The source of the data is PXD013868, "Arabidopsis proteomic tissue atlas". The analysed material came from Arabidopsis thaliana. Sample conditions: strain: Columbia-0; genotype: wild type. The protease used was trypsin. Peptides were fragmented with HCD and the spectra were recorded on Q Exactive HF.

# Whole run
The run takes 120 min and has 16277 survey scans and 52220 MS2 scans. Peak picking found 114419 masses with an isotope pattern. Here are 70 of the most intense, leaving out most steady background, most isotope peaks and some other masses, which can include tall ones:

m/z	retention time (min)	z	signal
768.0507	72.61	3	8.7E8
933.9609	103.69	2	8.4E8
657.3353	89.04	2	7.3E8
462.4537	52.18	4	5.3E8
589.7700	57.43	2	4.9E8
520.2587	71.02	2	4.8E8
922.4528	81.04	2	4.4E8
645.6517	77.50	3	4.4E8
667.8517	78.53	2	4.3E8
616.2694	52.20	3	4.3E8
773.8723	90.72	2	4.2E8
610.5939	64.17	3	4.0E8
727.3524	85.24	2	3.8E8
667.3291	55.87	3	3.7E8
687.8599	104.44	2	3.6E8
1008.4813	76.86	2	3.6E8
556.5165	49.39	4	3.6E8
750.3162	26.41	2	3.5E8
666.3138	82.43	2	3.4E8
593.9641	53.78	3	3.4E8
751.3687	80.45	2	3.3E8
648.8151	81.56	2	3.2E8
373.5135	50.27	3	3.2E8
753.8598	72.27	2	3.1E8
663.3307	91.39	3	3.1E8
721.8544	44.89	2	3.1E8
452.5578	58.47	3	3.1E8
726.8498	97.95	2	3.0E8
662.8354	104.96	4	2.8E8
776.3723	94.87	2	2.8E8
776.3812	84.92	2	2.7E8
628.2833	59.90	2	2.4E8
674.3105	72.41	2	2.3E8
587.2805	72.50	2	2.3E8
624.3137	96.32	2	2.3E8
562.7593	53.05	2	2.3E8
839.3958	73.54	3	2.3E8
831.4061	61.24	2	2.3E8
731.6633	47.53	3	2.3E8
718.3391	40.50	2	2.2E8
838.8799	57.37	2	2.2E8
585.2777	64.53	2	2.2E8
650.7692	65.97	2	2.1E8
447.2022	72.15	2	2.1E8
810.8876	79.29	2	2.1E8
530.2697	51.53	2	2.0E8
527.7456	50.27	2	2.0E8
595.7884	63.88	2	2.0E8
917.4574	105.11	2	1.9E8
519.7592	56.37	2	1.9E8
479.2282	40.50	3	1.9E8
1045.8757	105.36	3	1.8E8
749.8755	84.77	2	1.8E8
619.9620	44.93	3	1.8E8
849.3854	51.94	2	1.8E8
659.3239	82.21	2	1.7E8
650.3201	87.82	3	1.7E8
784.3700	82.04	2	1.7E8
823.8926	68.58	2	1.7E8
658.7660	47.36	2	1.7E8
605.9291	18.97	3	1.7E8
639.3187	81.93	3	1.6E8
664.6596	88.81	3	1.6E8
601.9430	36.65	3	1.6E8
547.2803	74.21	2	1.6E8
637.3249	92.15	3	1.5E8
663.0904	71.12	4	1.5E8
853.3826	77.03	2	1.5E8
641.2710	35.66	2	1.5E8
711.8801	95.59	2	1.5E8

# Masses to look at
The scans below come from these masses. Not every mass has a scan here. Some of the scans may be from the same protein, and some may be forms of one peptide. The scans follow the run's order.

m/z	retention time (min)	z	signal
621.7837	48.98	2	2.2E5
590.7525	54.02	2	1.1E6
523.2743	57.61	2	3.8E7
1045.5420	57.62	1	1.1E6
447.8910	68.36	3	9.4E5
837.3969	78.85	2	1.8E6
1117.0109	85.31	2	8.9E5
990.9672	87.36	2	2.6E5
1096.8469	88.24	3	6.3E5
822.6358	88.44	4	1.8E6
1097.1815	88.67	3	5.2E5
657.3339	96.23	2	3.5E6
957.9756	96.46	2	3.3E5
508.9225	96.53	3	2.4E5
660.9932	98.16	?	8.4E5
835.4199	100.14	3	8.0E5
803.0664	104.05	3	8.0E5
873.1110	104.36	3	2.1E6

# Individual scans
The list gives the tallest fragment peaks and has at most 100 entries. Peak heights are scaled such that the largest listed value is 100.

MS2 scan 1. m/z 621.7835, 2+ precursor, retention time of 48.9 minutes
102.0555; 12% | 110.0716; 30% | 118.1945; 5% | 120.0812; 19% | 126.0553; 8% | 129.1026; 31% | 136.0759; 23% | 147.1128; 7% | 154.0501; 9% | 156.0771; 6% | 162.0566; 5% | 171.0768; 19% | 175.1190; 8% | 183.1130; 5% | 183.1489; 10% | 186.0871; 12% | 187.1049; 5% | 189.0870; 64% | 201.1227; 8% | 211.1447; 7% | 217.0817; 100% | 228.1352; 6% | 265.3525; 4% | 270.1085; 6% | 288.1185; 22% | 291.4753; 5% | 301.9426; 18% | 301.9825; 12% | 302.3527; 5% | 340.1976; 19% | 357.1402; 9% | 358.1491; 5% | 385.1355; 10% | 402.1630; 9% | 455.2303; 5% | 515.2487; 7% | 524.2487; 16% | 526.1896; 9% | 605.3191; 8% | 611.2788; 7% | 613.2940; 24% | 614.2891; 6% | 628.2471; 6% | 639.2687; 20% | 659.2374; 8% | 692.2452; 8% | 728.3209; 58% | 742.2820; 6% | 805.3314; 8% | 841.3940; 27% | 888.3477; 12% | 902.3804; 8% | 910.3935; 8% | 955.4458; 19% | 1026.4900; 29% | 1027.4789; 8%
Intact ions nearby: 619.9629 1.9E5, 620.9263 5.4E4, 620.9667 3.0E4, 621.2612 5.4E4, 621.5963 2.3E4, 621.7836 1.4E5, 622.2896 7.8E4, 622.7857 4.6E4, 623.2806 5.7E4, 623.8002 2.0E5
Identified fragments: y3 at 340.20, y4 at 455.23, y6 at 613.29, y7 at 728.32, y8 at 841.39, y9 at 955.45, y10 at 1026.49, b2 at 217.08, b3 at 288.12, b4 at 402.16, b5 at 515.25, y5-18 at 524.25, b3-18 at 270.11, b4-17 at 385.14, a2 at 189.09, int. AN at 186.09, int. NL at 228.14, imm. E at 102.06, imm. H at 110.07
ID: SEANLDASDHLA (99%)

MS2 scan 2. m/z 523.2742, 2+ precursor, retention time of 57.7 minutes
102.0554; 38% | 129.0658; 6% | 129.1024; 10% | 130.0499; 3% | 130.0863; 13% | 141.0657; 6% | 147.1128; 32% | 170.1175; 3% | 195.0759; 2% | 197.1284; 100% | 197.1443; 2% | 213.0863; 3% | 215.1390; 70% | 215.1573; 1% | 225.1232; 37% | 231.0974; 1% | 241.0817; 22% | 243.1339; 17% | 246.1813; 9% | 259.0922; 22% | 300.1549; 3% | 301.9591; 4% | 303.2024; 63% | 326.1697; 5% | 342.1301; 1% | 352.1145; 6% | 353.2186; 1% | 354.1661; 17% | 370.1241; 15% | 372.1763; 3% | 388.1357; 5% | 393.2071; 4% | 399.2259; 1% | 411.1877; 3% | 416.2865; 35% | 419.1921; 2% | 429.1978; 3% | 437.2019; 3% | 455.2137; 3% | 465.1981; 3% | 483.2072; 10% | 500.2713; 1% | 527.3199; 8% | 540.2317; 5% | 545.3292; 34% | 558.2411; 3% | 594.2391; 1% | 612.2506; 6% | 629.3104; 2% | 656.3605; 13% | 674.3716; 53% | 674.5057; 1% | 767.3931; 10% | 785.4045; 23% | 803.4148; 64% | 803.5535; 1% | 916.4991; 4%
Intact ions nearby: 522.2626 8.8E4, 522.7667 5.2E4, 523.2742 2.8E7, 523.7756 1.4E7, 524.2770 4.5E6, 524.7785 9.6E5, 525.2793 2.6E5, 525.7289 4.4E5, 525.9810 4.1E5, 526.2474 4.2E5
Identified fragments: y1 at 147.11, y2 at 246.18, y3 at 303.20, y4 at 416.29, y5 at 545.33, y6 at 674.37, y7 at 803.41, y8 at 916.50, b2 at 243.13, b3 at 372.18, y1-18 at 129.10, y1-17 at 130.09, y5-18 at 527.32, y6-18 at 656.36, y7-18 at 785.40, y7-18(2+) at 393.21, b2-18 at 225.12, b3-18 at 354.17, b4-18 at 483.21, b5-18 at 612.25, a1 at 102.06, a2 at 215.14, int. EE-28 at 231.10, int. EE-18 at 241.08, int. EE at 259.09, int. ELG at 300.15, int. EEE-18 at 370.12, int. EEE at 388.14, int. ELGV at 399.23, int. EELG at 429.20
ID: ELEEELGVK (99%)

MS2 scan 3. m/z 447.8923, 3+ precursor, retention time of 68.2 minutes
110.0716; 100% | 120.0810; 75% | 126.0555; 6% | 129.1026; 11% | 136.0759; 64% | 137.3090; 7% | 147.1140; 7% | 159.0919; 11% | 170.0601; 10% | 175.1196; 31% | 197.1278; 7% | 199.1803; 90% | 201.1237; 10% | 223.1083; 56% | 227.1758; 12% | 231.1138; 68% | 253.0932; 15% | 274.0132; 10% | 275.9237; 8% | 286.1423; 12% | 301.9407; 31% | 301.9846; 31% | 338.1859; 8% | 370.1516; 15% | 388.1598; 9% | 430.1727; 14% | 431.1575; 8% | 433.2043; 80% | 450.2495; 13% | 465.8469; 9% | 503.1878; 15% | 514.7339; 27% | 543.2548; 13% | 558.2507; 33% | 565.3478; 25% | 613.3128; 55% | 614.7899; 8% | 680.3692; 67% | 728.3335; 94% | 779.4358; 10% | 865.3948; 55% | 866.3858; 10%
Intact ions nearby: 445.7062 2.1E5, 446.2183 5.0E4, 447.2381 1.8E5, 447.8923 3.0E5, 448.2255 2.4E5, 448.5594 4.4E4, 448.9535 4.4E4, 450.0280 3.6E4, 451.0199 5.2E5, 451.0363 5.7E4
Identified fragments: y1 at 175.12, y3 at 450.25, y4 at 613.31, y5 at 728.33, y6 at 865.39, y6(2+) at 433.20, y7(2+) at 514.73, y8(2+) at 558.25, y9(2+) at 614.79, b2 at 227.18, a2 at 199.18, int. LS at 201.12, int. HD at 253.09, int. SYH-18 at 370.15, int. SYH at 388.16, int. SYHD at 503.19, imm. H at 110.07, imm. F at 120.08, imm. Y at 136.08
ID: LLSYHDYFQR (99%)

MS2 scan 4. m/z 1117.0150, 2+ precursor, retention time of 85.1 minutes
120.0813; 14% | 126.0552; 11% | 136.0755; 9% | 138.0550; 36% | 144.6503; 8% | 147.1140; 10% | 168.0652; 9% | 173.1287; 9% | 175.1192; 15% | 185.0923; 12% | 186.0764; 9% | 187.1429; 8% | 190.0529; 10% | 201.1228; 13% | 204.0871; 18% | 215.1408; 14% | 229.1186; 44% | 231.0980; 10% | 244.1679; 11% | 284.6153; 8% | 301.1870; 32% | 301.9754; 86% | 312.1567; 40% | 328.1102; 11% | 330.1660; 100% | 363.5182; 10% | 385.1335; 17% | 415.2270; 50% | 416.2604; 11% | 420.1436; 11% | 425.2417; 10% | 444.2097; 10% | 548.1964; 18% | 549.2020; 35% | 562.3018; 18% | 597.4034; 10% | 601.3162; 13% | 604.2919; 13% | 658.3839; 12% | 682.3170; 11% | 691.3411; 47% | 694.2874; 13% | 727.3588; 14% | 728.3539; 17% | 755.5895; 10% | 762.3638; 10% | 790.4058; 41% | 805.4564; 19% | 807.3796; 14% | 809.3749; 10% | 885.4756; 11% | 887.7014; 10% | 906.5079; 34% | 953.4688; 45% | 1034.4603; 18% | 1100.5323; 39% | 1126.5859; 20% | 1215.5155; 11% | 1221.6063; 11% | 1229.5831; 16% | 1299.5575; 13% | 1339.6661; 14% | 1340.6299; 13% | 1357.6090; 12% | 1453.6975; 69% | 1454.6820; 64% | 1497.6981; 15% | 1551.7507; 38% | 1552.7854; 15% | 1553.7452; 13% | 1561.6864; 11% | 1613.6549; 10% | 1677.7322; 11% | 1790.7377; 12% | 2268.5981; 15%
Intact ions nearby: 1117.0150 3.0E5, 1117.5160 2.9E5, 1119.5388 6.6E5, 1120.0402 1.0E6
Identified fragments: y1 at 147.11, y2 at 244.17, y3 at 301.19, y4 at 415.23, y5 at 562.30, y6 at 691.34, y7 at 790.41, y8 at 953.47, y9 at 1100.53, y10 at 1229.58, y13 at 1561.69, y15 at 1790.74, b2 at 229.12, b3 at 330.17, y11-17 at 1340.63, y13-64 at 1497.70, b3-18 at 312.16, b4-18 at 425.24, a2 at 201.12, int. TIND at 444.21, imm. F at 120.08, imm. Y at 136.08
ID: VETINDGM(ox)QEFYVEFNGPK (99%)

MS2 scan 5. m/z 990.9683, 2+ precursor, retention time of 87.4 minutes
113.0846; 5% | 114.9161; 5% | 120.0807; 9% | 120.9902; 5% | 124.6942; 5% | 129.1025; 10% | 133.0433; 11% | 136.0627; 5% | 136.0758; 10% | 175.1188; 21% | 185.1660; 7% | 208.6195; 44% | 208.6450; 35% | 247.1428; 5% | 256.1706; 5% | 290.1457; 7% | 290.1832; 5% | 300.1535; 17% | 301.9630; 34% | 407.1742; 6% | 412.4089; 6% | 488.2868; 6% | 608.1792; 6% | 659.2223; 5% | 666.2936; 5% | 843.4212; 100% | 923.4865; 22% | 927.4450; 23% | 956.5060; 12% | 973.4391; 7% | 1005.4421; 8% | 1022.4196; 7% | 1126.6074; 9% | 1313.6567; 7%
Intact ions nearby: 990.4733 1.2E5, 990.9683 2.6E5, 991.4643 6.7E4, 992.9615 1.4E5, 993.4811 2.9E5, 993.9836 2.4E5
Identified fragments: y1 at 175.12, y2 at 290.15, y4 at 488.29, y7 at 843.42, y8 at 956.51, y10 at 1126.61, b2 at 247.14, b3 at 407.17, int. EGL at 300.15, imm. F at 120.08, imm. C(cam) at 133.04
ID: VFC(cam)TC(cam)GEGLIPEEVVDR via the M+1 peak (99%)

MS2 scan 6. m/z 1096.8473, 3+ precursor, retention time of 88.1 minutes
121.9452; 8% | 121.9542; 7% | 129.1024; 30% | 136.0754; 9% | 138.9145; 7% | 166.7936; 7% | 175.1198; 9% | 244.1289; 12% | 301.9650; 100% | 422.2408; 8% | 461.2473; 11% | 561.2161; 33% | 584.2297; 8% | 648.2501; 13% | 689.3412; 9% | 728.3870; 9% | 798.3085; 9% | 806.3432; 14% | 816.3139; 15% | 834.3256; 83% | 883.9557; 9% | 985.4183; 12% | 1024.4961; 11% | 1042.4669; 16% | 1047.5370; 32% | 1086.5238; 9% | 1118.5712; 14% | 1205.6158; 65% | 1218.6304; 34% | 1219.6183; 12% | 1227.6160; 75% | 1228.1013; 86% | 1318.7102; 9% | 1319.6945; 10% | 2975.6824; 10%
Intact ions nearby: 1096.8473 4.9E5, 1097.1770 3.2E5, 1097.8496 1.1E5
Identified fragments: y1 at 175.12, y4 at 461.25, y10 at 1047.54, y11 at 1118.57, y12 at 1205.62, y13 at 1318.71, y14(2+) at 728.39, y21(2+) at 1086.52, y24(2+) at 1227.62, b5 at 561.22, b6 at 648.25, b7 at 834.33, b18(2+) at 985.42, b7-18 at 816.31, int. DK at 244.13
ID: SDDKDSWPGQWDISSAGHISAGDTSLLSAQR via the M+1 peak (90%)

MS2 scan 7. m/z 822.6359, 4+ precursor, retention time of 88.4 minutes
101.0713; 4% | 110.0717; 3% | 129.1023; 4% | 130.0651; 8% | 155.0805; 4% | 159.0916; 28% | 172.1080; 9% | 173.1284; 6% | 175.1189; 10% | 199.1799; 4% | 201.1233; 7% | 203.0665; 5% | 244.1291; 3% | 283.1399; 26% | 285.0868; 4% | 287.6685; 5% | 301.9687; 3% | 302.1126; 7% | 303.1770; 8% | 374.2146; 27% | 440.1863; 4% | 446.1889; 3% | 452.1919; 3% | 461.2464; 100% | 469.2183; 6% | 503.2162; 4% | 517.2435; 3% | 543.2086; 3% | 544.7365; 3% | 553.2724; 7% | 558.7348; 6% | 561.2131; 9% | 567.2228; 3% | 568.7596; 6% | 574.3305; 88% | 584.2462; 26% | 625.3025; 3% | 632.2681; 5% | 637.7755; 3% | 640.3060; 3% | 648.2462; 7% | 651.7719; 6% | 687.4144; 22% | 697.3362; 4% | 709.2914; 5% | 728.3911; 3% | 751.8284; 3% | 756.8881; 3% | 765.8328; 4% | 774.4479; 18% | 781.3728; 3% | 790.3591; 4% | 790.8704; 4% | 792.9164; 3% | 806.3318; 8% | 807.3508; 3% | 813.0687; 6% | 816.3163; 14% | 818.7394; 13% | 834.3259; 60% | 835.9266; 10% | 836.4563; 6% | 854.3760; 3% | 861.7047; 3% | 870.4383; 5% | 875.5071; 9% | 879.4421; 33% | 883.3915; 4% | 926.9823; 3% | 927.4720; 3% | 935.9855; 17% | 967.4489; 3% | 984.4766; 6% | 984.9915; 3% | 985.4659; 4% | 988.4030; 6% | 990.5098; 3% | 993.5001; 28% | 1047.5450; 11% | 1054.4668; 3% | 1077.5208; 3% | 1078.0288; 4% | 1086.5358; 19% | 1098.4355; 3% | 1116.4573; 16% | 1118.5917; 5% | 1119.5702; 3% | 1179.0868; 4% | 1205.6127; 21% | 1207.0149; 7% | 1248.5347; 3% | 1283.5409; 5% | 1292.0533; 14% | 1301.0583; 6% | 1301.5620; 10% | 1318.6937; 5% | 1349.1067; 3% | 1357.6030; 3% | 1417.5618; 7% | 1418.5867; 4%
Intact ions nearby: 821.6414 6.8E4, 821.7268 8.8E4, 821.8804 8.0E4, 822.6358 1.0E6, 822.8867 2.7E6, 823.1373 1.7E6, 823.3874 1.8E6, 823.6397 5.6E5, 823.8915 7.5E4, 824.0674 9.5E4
Identified fragments: y1 at 175.12, y2 at 303.18, y3 at 374.21, y4 at 461.25, y5 at 574.33, y5(2+) at 287.67, y6 at 687.41, y7 at 774.45, y10 at 1047.55, y11 at 1118.59, y12 at 1205.61, y13 at 1318.69, y15(2+) at 756.89, y17(2+) at 835.93, y18(2+) at 879.44, y19(2+) at 935.99, y20(2+) at 993.50, y21(2+) at 1086.54, y23(2+) at 1179.09, y24(3+) at 818.74, b2 at 203.07, b4 at 446.19, b5 at 561.21, b6 at 648.25, b7 at 834.33, b9 at 988.40, b10 at 1116.46, b10(2+) at 558.73, b11(2+) at 651.77, b12 at 1417.56, b12(2+) at 709.29, b13(2+) at 765.83, b23(2+) at 1207.01, b25(2+) at 1301.06, b26(2+) at 1357.60, y18-18(2+) at 870.44, y19-18(2+) at 926.98, y19-17(2+) at 927.47, y20-17(2+) at 984.99, y21-18(2+) at 1077.52, y21-17(2+) at 1078.03, b5-18 at 543.21, b7-18 at 816.32, b24-18(2+) at 1248.53, b25-18(2+) at 1292.05, a7 at 806.33, int. PG at 155.08, int. IS-28 at 173.13, int. IS at 201.12, int. DK at 244.13, int. PGQ at 283.14, int. WD at 302.11, int. WPGQ at 469.22, int. KDSW at 517.24, int. PGQWD at 584.25, imm. Q at 101.07, imm. H at 110.07, imm. W at 159.09, b25(2+)+i at 1301.56
ID: SDDKDSWPGQWDISSAGHISAGDTSLLSAQR (99%)

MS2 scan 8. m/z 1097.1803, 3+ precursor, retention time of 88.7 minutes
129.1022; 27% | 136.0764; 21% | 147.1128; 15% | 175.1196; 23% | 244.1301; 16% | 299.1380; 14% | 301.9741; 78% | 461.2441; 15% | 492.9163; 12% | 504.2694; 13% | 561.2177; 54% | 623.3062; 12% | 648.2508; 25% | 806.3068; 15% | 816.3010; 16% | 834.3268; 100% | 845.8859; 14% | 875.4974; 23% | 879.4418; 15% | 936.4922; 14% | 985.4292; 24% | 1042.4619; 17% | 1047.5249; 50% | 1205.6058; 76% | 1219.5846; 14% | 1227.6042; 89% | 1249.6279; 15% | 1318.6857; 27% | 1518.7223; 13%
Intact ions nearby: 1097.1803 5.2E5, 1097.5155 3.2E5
Identified fragments: y1 at 175.12, y4 at 461.24, y8 at 875.50, y10 at 1047.52, y12 at 1205.61, y13 at 1318.69, y18(2+) at 879.44, y24(2+) at 1227.60, b5 at 561.22, b6 at 648.25, b7 at 834.33, b18(2+) at 985.43, b7-18 at 816.30, int. DK at 244.13
ID: SDDKDSWPGQWDISSAGHISAGDTSLLSAQR via the M+2 peak (90%)

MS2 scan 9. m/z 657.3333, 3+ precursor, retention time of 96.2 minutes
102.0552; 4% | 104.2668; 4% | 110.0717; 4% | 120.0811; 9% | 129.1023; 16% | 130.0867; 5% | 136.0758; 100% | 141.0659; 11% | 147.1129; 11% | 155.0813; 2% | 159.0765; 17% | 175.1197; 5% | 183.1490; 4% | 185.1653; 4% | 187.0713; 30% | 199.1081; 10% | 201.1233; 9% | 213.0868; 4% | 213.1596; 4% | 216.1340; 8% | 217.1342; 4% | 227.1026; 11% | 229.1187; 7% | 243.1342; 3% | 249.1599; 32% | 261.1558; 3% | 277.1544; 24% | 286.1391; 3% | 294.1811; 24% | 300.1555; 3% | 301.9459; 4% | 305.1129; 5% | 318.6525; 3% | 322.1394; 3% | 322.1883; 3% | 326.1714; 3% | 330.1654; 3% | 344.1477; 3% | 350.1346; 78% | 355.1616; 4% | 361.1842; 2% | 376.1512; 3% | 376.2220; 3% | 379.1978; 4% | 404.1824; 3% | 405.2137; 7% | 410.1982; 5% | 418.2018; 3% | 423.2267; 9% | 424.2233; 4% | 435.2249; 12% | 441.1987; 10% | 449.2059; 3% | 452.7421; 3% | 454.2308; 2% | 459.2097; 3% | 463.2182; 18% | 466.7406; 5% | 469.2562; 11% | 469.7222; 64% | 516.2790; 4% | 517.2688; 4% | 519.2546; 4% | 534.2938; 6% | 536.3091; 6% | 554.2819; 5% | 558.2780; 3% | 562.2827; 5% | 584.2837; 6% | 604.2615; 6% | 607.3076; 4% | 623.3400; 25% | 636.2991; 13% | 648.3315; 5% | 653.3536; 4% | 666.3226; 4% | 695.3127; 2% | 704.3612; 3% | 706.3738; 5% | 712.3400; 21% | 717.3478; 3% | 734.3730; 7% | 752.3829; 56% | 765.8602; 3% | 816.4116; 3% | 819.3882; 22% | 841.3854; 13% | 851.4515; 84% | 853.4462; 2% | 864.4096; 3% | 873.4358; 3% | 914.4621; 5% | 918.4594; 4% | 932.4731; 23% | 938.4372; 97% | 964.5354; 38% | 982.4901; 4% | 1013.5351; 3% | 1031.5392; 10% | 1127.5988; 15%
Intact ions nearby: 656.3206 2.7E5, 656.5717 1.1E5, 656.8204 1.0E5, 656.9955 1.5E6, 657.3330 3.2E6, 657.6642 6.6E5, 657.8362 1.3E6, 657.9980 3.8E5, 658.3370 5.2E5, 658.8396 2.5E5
Identified fragments: y1 at 175.12, y2 at 322.19, y3 at 469.26, y4 at 584.28, y5 at 712.34, y6 at 841.39, y7 at 938.44, y7(2+) at 469.72, y8(2+) at 519.25, b2 at 216.13, b3 at 379.20, b6 at 704.36, b7 at 819.39, b7(2+) at 410.20, b8 at 932.47, b8(2+) at 466.74, b9 at 1031.54, b9(2+) at 516.28, y5-17 at 695.31, b2-17 at 199.11, b3-18 at 361.18, b8-18 at 914.46, b9-18 at 1013.54, int. PDI at 326.17, int. DID at 344.15, int. PEQ at 355.16, int. YPD at 376.15, int. PDID at 441.20, int. VPEQ at 454.23, int. PDIDL at 554.28, int. PDIDLV at 653.35, imm. E at 102.06, imm. F at 120.08, imm. Y at 136.08
ID: SKYPDIDLVPEQDFFR via the M+1 peak (99%)

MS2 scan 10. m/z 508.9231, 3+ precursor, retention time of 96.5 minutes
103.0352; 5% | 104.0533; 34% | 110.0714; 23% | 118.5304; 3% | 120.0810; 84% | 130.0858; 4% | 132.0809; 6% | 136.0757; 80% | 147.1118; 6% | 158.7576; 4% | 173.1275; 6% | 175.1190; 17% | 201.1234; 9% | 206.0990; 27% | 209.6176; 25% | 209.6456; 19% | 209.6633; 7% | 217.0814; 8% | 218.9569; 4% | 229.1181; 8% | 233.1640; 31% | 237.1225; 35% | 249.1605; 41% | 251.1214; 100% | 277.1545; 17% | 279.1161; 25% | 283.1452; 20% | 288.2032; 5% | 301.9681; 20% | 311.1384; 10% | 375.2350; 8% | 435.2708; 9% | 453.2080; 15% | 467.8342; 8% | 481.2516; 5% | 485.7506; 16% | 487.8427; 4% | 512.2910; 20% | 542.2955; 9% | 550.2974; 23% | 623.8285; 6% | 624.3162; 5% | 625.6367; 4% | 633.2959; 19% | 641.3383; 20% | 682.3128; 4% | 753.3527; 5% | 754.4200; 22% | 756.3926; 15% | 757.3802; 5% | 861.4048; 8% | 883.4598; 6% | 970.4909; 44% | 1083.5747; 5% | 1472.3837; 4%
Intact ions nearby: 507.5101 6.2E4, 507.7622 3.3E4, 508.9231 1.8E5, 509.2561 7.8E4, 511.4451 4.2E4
Identified fragments: y1 at 175.12, y2 at 288.20, y3 at 375.24, y4 at 512.29, y5 at 641.34, y6 at 754.42, y7 at 883.46, y8 at 970.49, y8(2+) at 485.75, y9 at 1083.57, y9(2+) at 542.30, y10(2+) at 623.83, b2 at 279.12, y5-17 at 624.32, a2 at 251.12, int. LS-28 at 173.13, int. LS at 201.12, int. SE at 217.08, int. YL-28 at 249.16, int. YL at 277.15, int. FY-28 at 283.15, int. FY at 311.14, imm. M at 104.05, imm. H at 110.07, imm. F at 120.08, imm. Y at 136.08
ID: MFYLSELEHSLR (99%)

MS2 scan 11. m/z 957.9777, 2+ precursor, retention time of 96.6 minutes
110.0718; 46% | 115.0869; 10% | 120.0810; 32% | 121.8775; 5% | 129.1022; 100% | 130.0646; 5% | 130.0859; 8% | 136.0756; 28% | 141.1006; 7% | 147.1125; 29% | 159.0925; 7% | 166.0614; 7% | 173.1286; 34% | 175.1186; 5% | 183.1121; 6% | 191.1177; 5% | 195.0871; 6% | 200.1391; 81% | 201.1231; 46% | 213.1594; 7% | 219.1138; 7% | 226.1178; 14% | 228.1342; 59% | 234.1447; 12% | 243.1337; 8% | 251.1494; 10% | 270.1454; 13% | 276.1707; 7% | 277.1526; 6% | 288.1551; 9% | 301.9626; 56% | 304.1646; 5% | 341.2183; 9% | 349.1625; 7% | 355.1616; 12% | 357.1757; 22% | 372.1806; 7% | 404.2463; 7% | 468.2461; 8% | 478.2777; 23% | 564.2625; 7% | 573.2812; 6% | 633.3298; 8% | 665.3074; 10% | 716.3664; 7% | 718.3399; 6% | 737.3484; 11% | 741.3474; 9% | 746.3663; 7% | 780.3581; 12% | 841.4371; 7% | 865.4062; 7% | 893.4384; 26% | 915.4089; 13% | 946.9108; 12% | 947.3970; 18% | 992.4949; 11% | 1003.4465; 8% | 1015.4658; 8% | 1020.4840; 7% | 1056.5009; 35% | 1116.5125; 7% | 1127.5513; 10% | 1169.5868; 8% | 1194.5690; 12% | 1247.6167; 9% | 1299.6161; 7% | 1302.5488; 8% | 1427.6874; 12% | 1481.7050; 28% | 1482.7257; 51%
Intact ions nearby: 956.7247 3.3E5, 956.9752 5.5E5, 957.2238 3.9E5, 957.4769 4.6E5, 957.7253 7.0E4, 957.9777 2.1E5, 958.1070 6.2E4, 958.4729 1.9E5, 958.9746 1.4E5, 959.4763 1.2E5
Identified fragments: y1 at 147.11, y2 at 234.14, y4 at 404.25, y7 at 780.36, y8 at 893.44, y9 at 1056.50, y10 at 1169.59, b2 at 201.12, b3 at 288.16, y1-18 at 129.10, y1-17 at 130.09, b2-18 at 183.11, b3-18 at 270.15, b4-18 at 357.18, b8-18 at 841.44, a2 at 173.13, imm. Y at 136.08
ID: SLSSLEELYLM(ox)NDGISK (90%)

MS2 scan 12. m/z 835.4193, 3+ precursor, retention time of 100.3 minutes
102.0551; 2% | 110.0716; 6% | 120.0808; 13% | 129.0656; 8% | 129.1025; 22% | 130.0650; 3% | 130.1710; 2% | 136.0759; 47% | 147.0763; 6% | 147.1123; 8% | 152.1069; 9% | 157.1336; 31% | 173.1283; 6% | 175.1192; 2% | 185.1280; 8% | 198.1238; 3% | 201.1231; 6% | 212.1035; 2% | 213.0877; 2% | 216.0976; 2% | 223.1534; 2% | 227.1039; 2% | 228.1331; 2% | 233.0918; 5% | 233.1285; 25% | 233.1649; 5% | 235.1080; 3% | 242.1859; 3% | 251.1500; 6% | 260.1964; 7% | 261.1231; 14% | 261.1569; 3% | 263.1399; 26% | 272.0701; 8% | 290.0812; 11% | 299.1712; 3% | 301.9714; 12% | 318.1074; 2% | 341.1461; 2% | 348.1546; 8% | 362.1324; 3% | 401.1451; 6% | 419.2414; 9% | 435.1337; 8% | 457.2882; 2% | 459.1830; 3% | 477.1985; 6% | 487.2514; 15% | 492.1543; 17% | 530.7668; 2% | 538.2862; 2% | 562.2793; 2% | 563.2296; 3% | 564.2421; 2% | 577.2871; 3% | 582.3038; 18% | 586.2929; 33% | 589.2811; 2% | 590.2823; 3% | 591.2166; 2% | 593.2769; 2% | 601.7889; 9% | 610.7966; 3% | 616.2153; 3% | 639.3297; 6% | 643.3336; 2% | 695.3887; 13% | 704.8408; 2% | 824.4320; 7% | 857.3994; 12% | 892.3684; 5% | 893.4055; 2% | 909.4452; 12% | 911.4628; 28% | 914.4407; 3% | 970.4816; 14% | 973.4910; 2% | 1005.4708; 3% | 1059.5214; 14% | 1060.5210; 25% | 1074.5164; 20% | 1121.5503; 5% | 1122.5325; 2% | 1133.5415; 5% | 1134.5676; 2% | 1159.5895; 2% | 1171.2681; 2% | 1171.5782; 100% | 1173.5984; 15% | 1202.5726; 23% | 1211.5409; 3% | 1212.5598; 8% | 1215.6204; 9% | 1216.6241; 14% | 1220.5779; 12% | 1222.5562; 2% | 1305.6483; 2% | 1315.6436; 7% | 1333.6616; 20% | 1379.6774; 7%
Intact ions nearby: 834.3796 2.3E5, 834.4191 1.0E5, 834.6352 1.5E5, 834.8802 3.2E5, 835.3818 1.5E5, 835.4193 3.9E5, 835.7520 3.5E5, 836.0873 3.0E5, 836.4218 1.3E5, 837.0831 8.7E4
Identified fragments: y2 at 263.14, y3 at 419.24, y4 at 582.30, y5 at 695.39, y6 at 824.43, y7 at 911.46, y8 at 1074.52, y9 at 1171.58, y9(2+) at 586.29, b2 at 242.19, b8 at 857.40, b9 at 970.48, b10 at 1133.54, b11 at 1220.58, b11(2+) at 610.80, b12 at 1333.66, b19(2+) at 1121.55, y9-18(2+) at 577.29, b11-18 at 1202.57, b11-18(2+) at 601.79, b12-18 at 1315.64, int. SI-28 at 173.13, int. SI at 201.12, int. PD at 213.09, int. PY-28 at 233.13, int. PY at 261.12, int. PYS at 348.15, int. PYSE at 477.20, int. PYSEI at 590.28, imm. E at 102.06, imm. F at 120.08, imm. Y at 136.08
ID: KLPDSNSDLYSIPYSEIYRPF (99%)

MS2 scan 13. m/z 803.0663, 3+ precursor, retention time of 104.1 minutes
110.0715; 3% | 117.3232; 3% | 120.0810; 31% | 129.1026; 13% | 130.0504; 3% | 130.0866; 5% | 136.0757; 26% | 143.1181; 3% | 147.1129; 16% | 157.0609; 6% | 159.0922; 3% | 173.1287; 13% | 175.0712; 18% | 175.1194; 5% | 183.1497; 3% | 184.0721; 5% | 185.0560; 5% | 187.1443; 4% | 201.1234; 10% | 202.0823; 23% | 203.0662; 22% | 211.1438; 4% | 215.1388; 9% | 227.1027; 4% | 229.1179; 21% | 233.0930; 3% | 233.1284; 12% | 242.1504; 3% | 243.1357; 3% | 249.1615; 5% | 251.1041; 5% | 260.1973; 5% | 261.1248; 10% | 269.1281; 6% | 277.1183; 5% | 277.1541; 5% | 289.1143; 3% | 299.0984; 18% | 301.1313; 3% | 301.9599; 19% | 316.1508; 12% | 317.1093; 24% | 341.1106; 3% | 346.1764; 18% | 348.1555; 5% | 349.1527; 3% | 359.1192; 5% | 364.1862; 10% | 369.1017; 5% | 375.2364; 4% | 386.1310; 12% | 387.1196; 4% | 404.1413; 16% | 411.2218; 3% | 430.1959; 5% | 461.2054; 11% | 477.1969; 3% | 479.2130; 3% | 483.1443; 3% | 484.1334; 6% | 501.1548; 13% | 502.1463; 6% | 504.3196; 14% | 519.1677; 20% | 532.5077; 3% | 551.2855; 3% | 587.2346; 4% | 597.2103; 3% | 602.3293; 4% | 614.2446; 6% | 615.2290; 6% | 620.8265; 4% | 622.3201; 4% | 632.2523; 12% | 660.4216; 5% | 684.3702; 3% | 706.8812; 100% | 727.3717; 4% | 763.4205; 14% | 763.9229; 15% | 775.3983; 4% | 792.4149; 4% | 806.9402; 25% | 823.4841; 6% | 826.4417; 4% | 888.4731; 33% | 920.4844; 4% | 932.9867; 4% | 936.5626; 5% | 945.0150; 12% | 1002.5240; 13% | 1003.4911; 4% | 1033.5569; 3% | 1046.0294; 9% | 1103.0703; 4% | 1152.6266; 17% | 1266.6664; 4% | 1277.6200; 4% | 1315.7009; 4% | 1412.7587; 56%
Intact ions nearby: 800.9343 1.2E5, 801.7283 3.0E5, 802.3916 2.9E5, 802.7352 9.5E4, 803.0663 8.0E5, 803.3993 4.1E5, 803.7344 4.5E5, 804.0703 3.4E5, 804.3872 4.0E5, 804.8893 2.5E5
Identified fragments: y1 at 147.11, y2 at 260.20, y4 at 504.32, y5 at 660.42, y6 at 823.48, y7 at 936.56, y10 at 1315.70, y11 at 1412.76, y11(2+) at 706.88, y12(2+) at 763.42, y13(2+) at 806.94, y14(2+) at 888.47, y15(2+) at 945.02, y16(2+) at 1002.52, y18(2+) at 1103.07, b2 at 203.07, b3 at 317.11, b4 at 404.14, b5 at 519.17, b6 at 632.25, y1-18 at 129.10, y1-17 at 130.09, b2-18 at 185.06, b3-18 at 299.10, b4-18 at 386.13, b4-17 at 387.12, b5-18 at 501.15, b5-17 at 502.15, b6-18 at 614.24, b6-17 at 615.23, a2 at 175.07, a3 at 289.11, int. SI-28 at 173.13, int. IP-28 at 183.15, int. SN-18 at 184.07, int. SI at 201.12, int. SN at 202.08, int. IP at 211.14, int. EI-28 at 215.14, int. DL at 229.12, int. YS-18 at 233.09, int. PY-28 at 233.13, int. EI at 243.14, int. LY-28 at 249.16, int. YS at 251.10, int. PY at 261.12, int. LY at 277.15, int. SDL at 316.15, int. LYS-18 at 346.18, int. PYS at 348.16, int. LYS at 364.19, int. NSDL at 430.20, int. PYSE at 477.20, int. SDLY at 479.21, imm. F at 120.08, imm. Y at 136.08, y12(2+)+i at 763.92
ID: DSNSDLYSIPYSEIYRPFLK (99%)

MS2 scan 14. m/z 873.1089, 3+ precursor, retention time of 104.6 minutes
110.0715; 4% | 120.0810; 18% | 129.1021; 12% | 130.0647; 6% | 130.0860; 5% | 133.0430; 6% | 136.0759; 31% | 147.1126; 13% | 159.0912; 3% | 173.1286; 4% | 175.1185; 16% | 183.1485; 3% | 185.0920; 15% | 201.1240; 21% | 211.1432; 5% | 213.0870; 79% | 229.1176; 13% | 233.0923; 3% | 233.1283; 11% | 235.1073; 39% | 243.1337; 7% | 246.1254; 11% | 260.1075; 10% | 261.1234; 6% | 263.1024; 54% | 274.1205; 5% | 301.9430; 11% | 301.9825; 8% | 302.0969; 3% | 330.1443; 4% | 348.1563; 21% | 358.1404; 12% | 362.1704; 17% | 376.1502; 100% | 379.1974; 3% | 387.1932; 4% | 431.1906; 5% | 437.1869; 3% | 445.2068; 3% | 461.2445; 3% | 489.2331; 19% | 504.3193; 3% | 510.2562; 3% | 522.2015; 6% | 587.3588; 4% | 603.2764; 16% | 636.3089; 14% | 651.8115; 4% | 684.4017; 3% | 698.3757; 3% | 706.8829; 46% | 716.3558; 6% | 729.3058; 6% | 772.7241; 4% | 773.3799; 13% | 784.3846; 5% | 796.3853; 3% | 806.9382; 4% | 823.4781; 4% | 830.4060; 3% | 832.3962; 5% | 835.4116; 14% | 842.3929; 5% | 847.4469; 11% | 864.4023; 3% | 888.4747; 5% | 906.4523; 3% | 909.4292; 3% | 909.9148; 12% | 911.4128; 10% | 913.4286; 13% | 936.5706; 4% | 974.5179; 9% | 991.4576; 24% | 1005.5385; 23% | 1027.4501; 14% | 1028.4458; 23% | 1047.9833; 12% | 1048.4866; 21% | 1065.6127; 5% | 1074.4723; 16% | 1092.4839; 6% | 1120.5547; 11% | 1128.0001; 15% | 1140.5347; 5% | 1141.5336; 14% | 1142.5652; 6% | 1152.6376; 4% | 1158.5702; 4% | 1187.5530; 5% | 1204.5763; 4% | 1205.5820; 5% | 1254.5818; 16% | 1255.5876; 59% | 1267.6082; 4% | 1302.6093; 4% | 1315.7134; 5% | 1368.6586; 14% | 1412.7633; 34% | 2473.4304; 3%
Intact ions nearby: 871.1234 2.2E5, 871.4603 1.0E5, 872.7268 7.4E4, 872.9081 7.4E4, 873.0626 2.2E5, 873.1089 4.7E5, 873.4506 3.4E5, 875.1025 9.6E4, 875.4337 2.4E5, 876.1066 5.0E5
Relative to scan 13, the neutral mass is about 210.13 Da heavier. The peaks in common include scan 13's y4, y6, y7, y10, y11, y11(2+), y13(2+) and y14(2+). Shifted by that mass: scan 13's b5 to 729.31 (b7 here), b6 to 842.39 (b8 here).
Identified fragments: y1 at 147.11, y4 at 504.32, y6 at 823.48, y7 at 936.57, y8 at 1065.61, y9 at 1152.64, y10 at 1315.71, y11 at 1412.76, y11(2+) at 706.88, y13(2+) at 806.94, y14(2+) at 888.47, y21(3+) at 835.41, b2 at 211.14, b7 at 729.31, b8 at 842.39, b10 at 1092.48, b11 at 1205.58, b12 at 1302.61, y1-18 at 129.10, y1-17 at 130.09, y11-17(2+) at 698.38, b10-18 at 1074.47, b11-18 at 1187.55, b18-18(2+) at 1048.49, a2 at 183.15, int. PYS-18 at 330.14, int. PYS at 348.16, imm. F at 120.08, imm. Y at 136.08
ID: LPDSNSDLYSIPYSEIYRPFLK (99%)

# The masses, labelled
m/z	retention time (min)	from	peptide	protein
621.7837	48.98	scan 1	SEANLDASDHLA	NUDT3
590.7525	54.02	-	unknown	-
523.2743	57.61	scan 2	ELEEELGVK	NUDT3
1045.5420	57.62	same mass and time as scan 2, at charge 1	ELEEELGVK	NUDT3
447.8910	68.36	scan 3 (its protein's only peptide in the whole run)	LLSYHDYFQR	hypothetical protein (A0A7G2EGY2) (rests on one peptide)
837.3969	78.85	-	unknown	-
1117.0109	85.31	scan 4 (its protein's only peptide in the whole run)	VETINDGM(ox)QEFYVEFNGPK	UBC4 (rests on one peptide)
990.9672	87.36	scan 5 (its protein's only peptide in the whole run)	VFC(cam)TC(cam)GEGLIPEEVVDR via the M+1 peak	hypothetical protein (A0A7G2EGY2) (rests on one peptide)
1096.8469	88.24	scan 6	SDDKDSWPGQWDISSAGHISAGDTSLLSAQR via the M+1 peak	NUDT3
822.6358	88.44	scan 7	SDDKDSWPGQWDISSAGHISAGDTSLLSAQR	NUDT3
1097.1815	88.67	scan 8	SDDKDSWPGQWDISSAGHISAGDTSLLSAQR via the M+2 peak	NUDT3
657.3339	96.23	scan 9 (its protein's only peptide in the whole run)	SKYPDIDLVPEQDFFR via the M+1 peak	THO5B (rests on one peptide)
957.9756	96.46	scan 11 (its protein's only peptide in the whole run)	SLSSLEELYLM(ox)NDGISK	RANGAP2 (rests on one peptide)
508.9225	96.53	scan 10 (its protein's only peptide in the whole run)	MFYLSELEHSLR	DNA-directed RNA polymerase subunit (A0A178WGX6) (rests on one peptide)
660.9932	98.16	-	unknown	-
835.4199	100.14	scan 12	KLPDSNSDLYSIPYSEIYRPF	NUDT3
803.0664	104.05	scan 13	DSNSDLYSIPYSEIYRPFLK	NUDT3
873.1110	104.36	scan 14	LPDSNSDLYSIPYSEIYRPFLK	NUDT3

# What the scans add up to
- Scans 1, 2, 6, 7, 8, 12, 13 and 14: 6 peptides of Nudix hydrolase 3 (NUDT3, Q8L831). These scans cover residues 53-92, 362-373 and 378-400 of its 772 residues.
- Scans 3 and 5: 2 peptides of hypothetical protein (AT9943_LOCUS8378, A0A7G2EGY2). These scans cover residues 431-440 and 938-954 of its 1269 residues.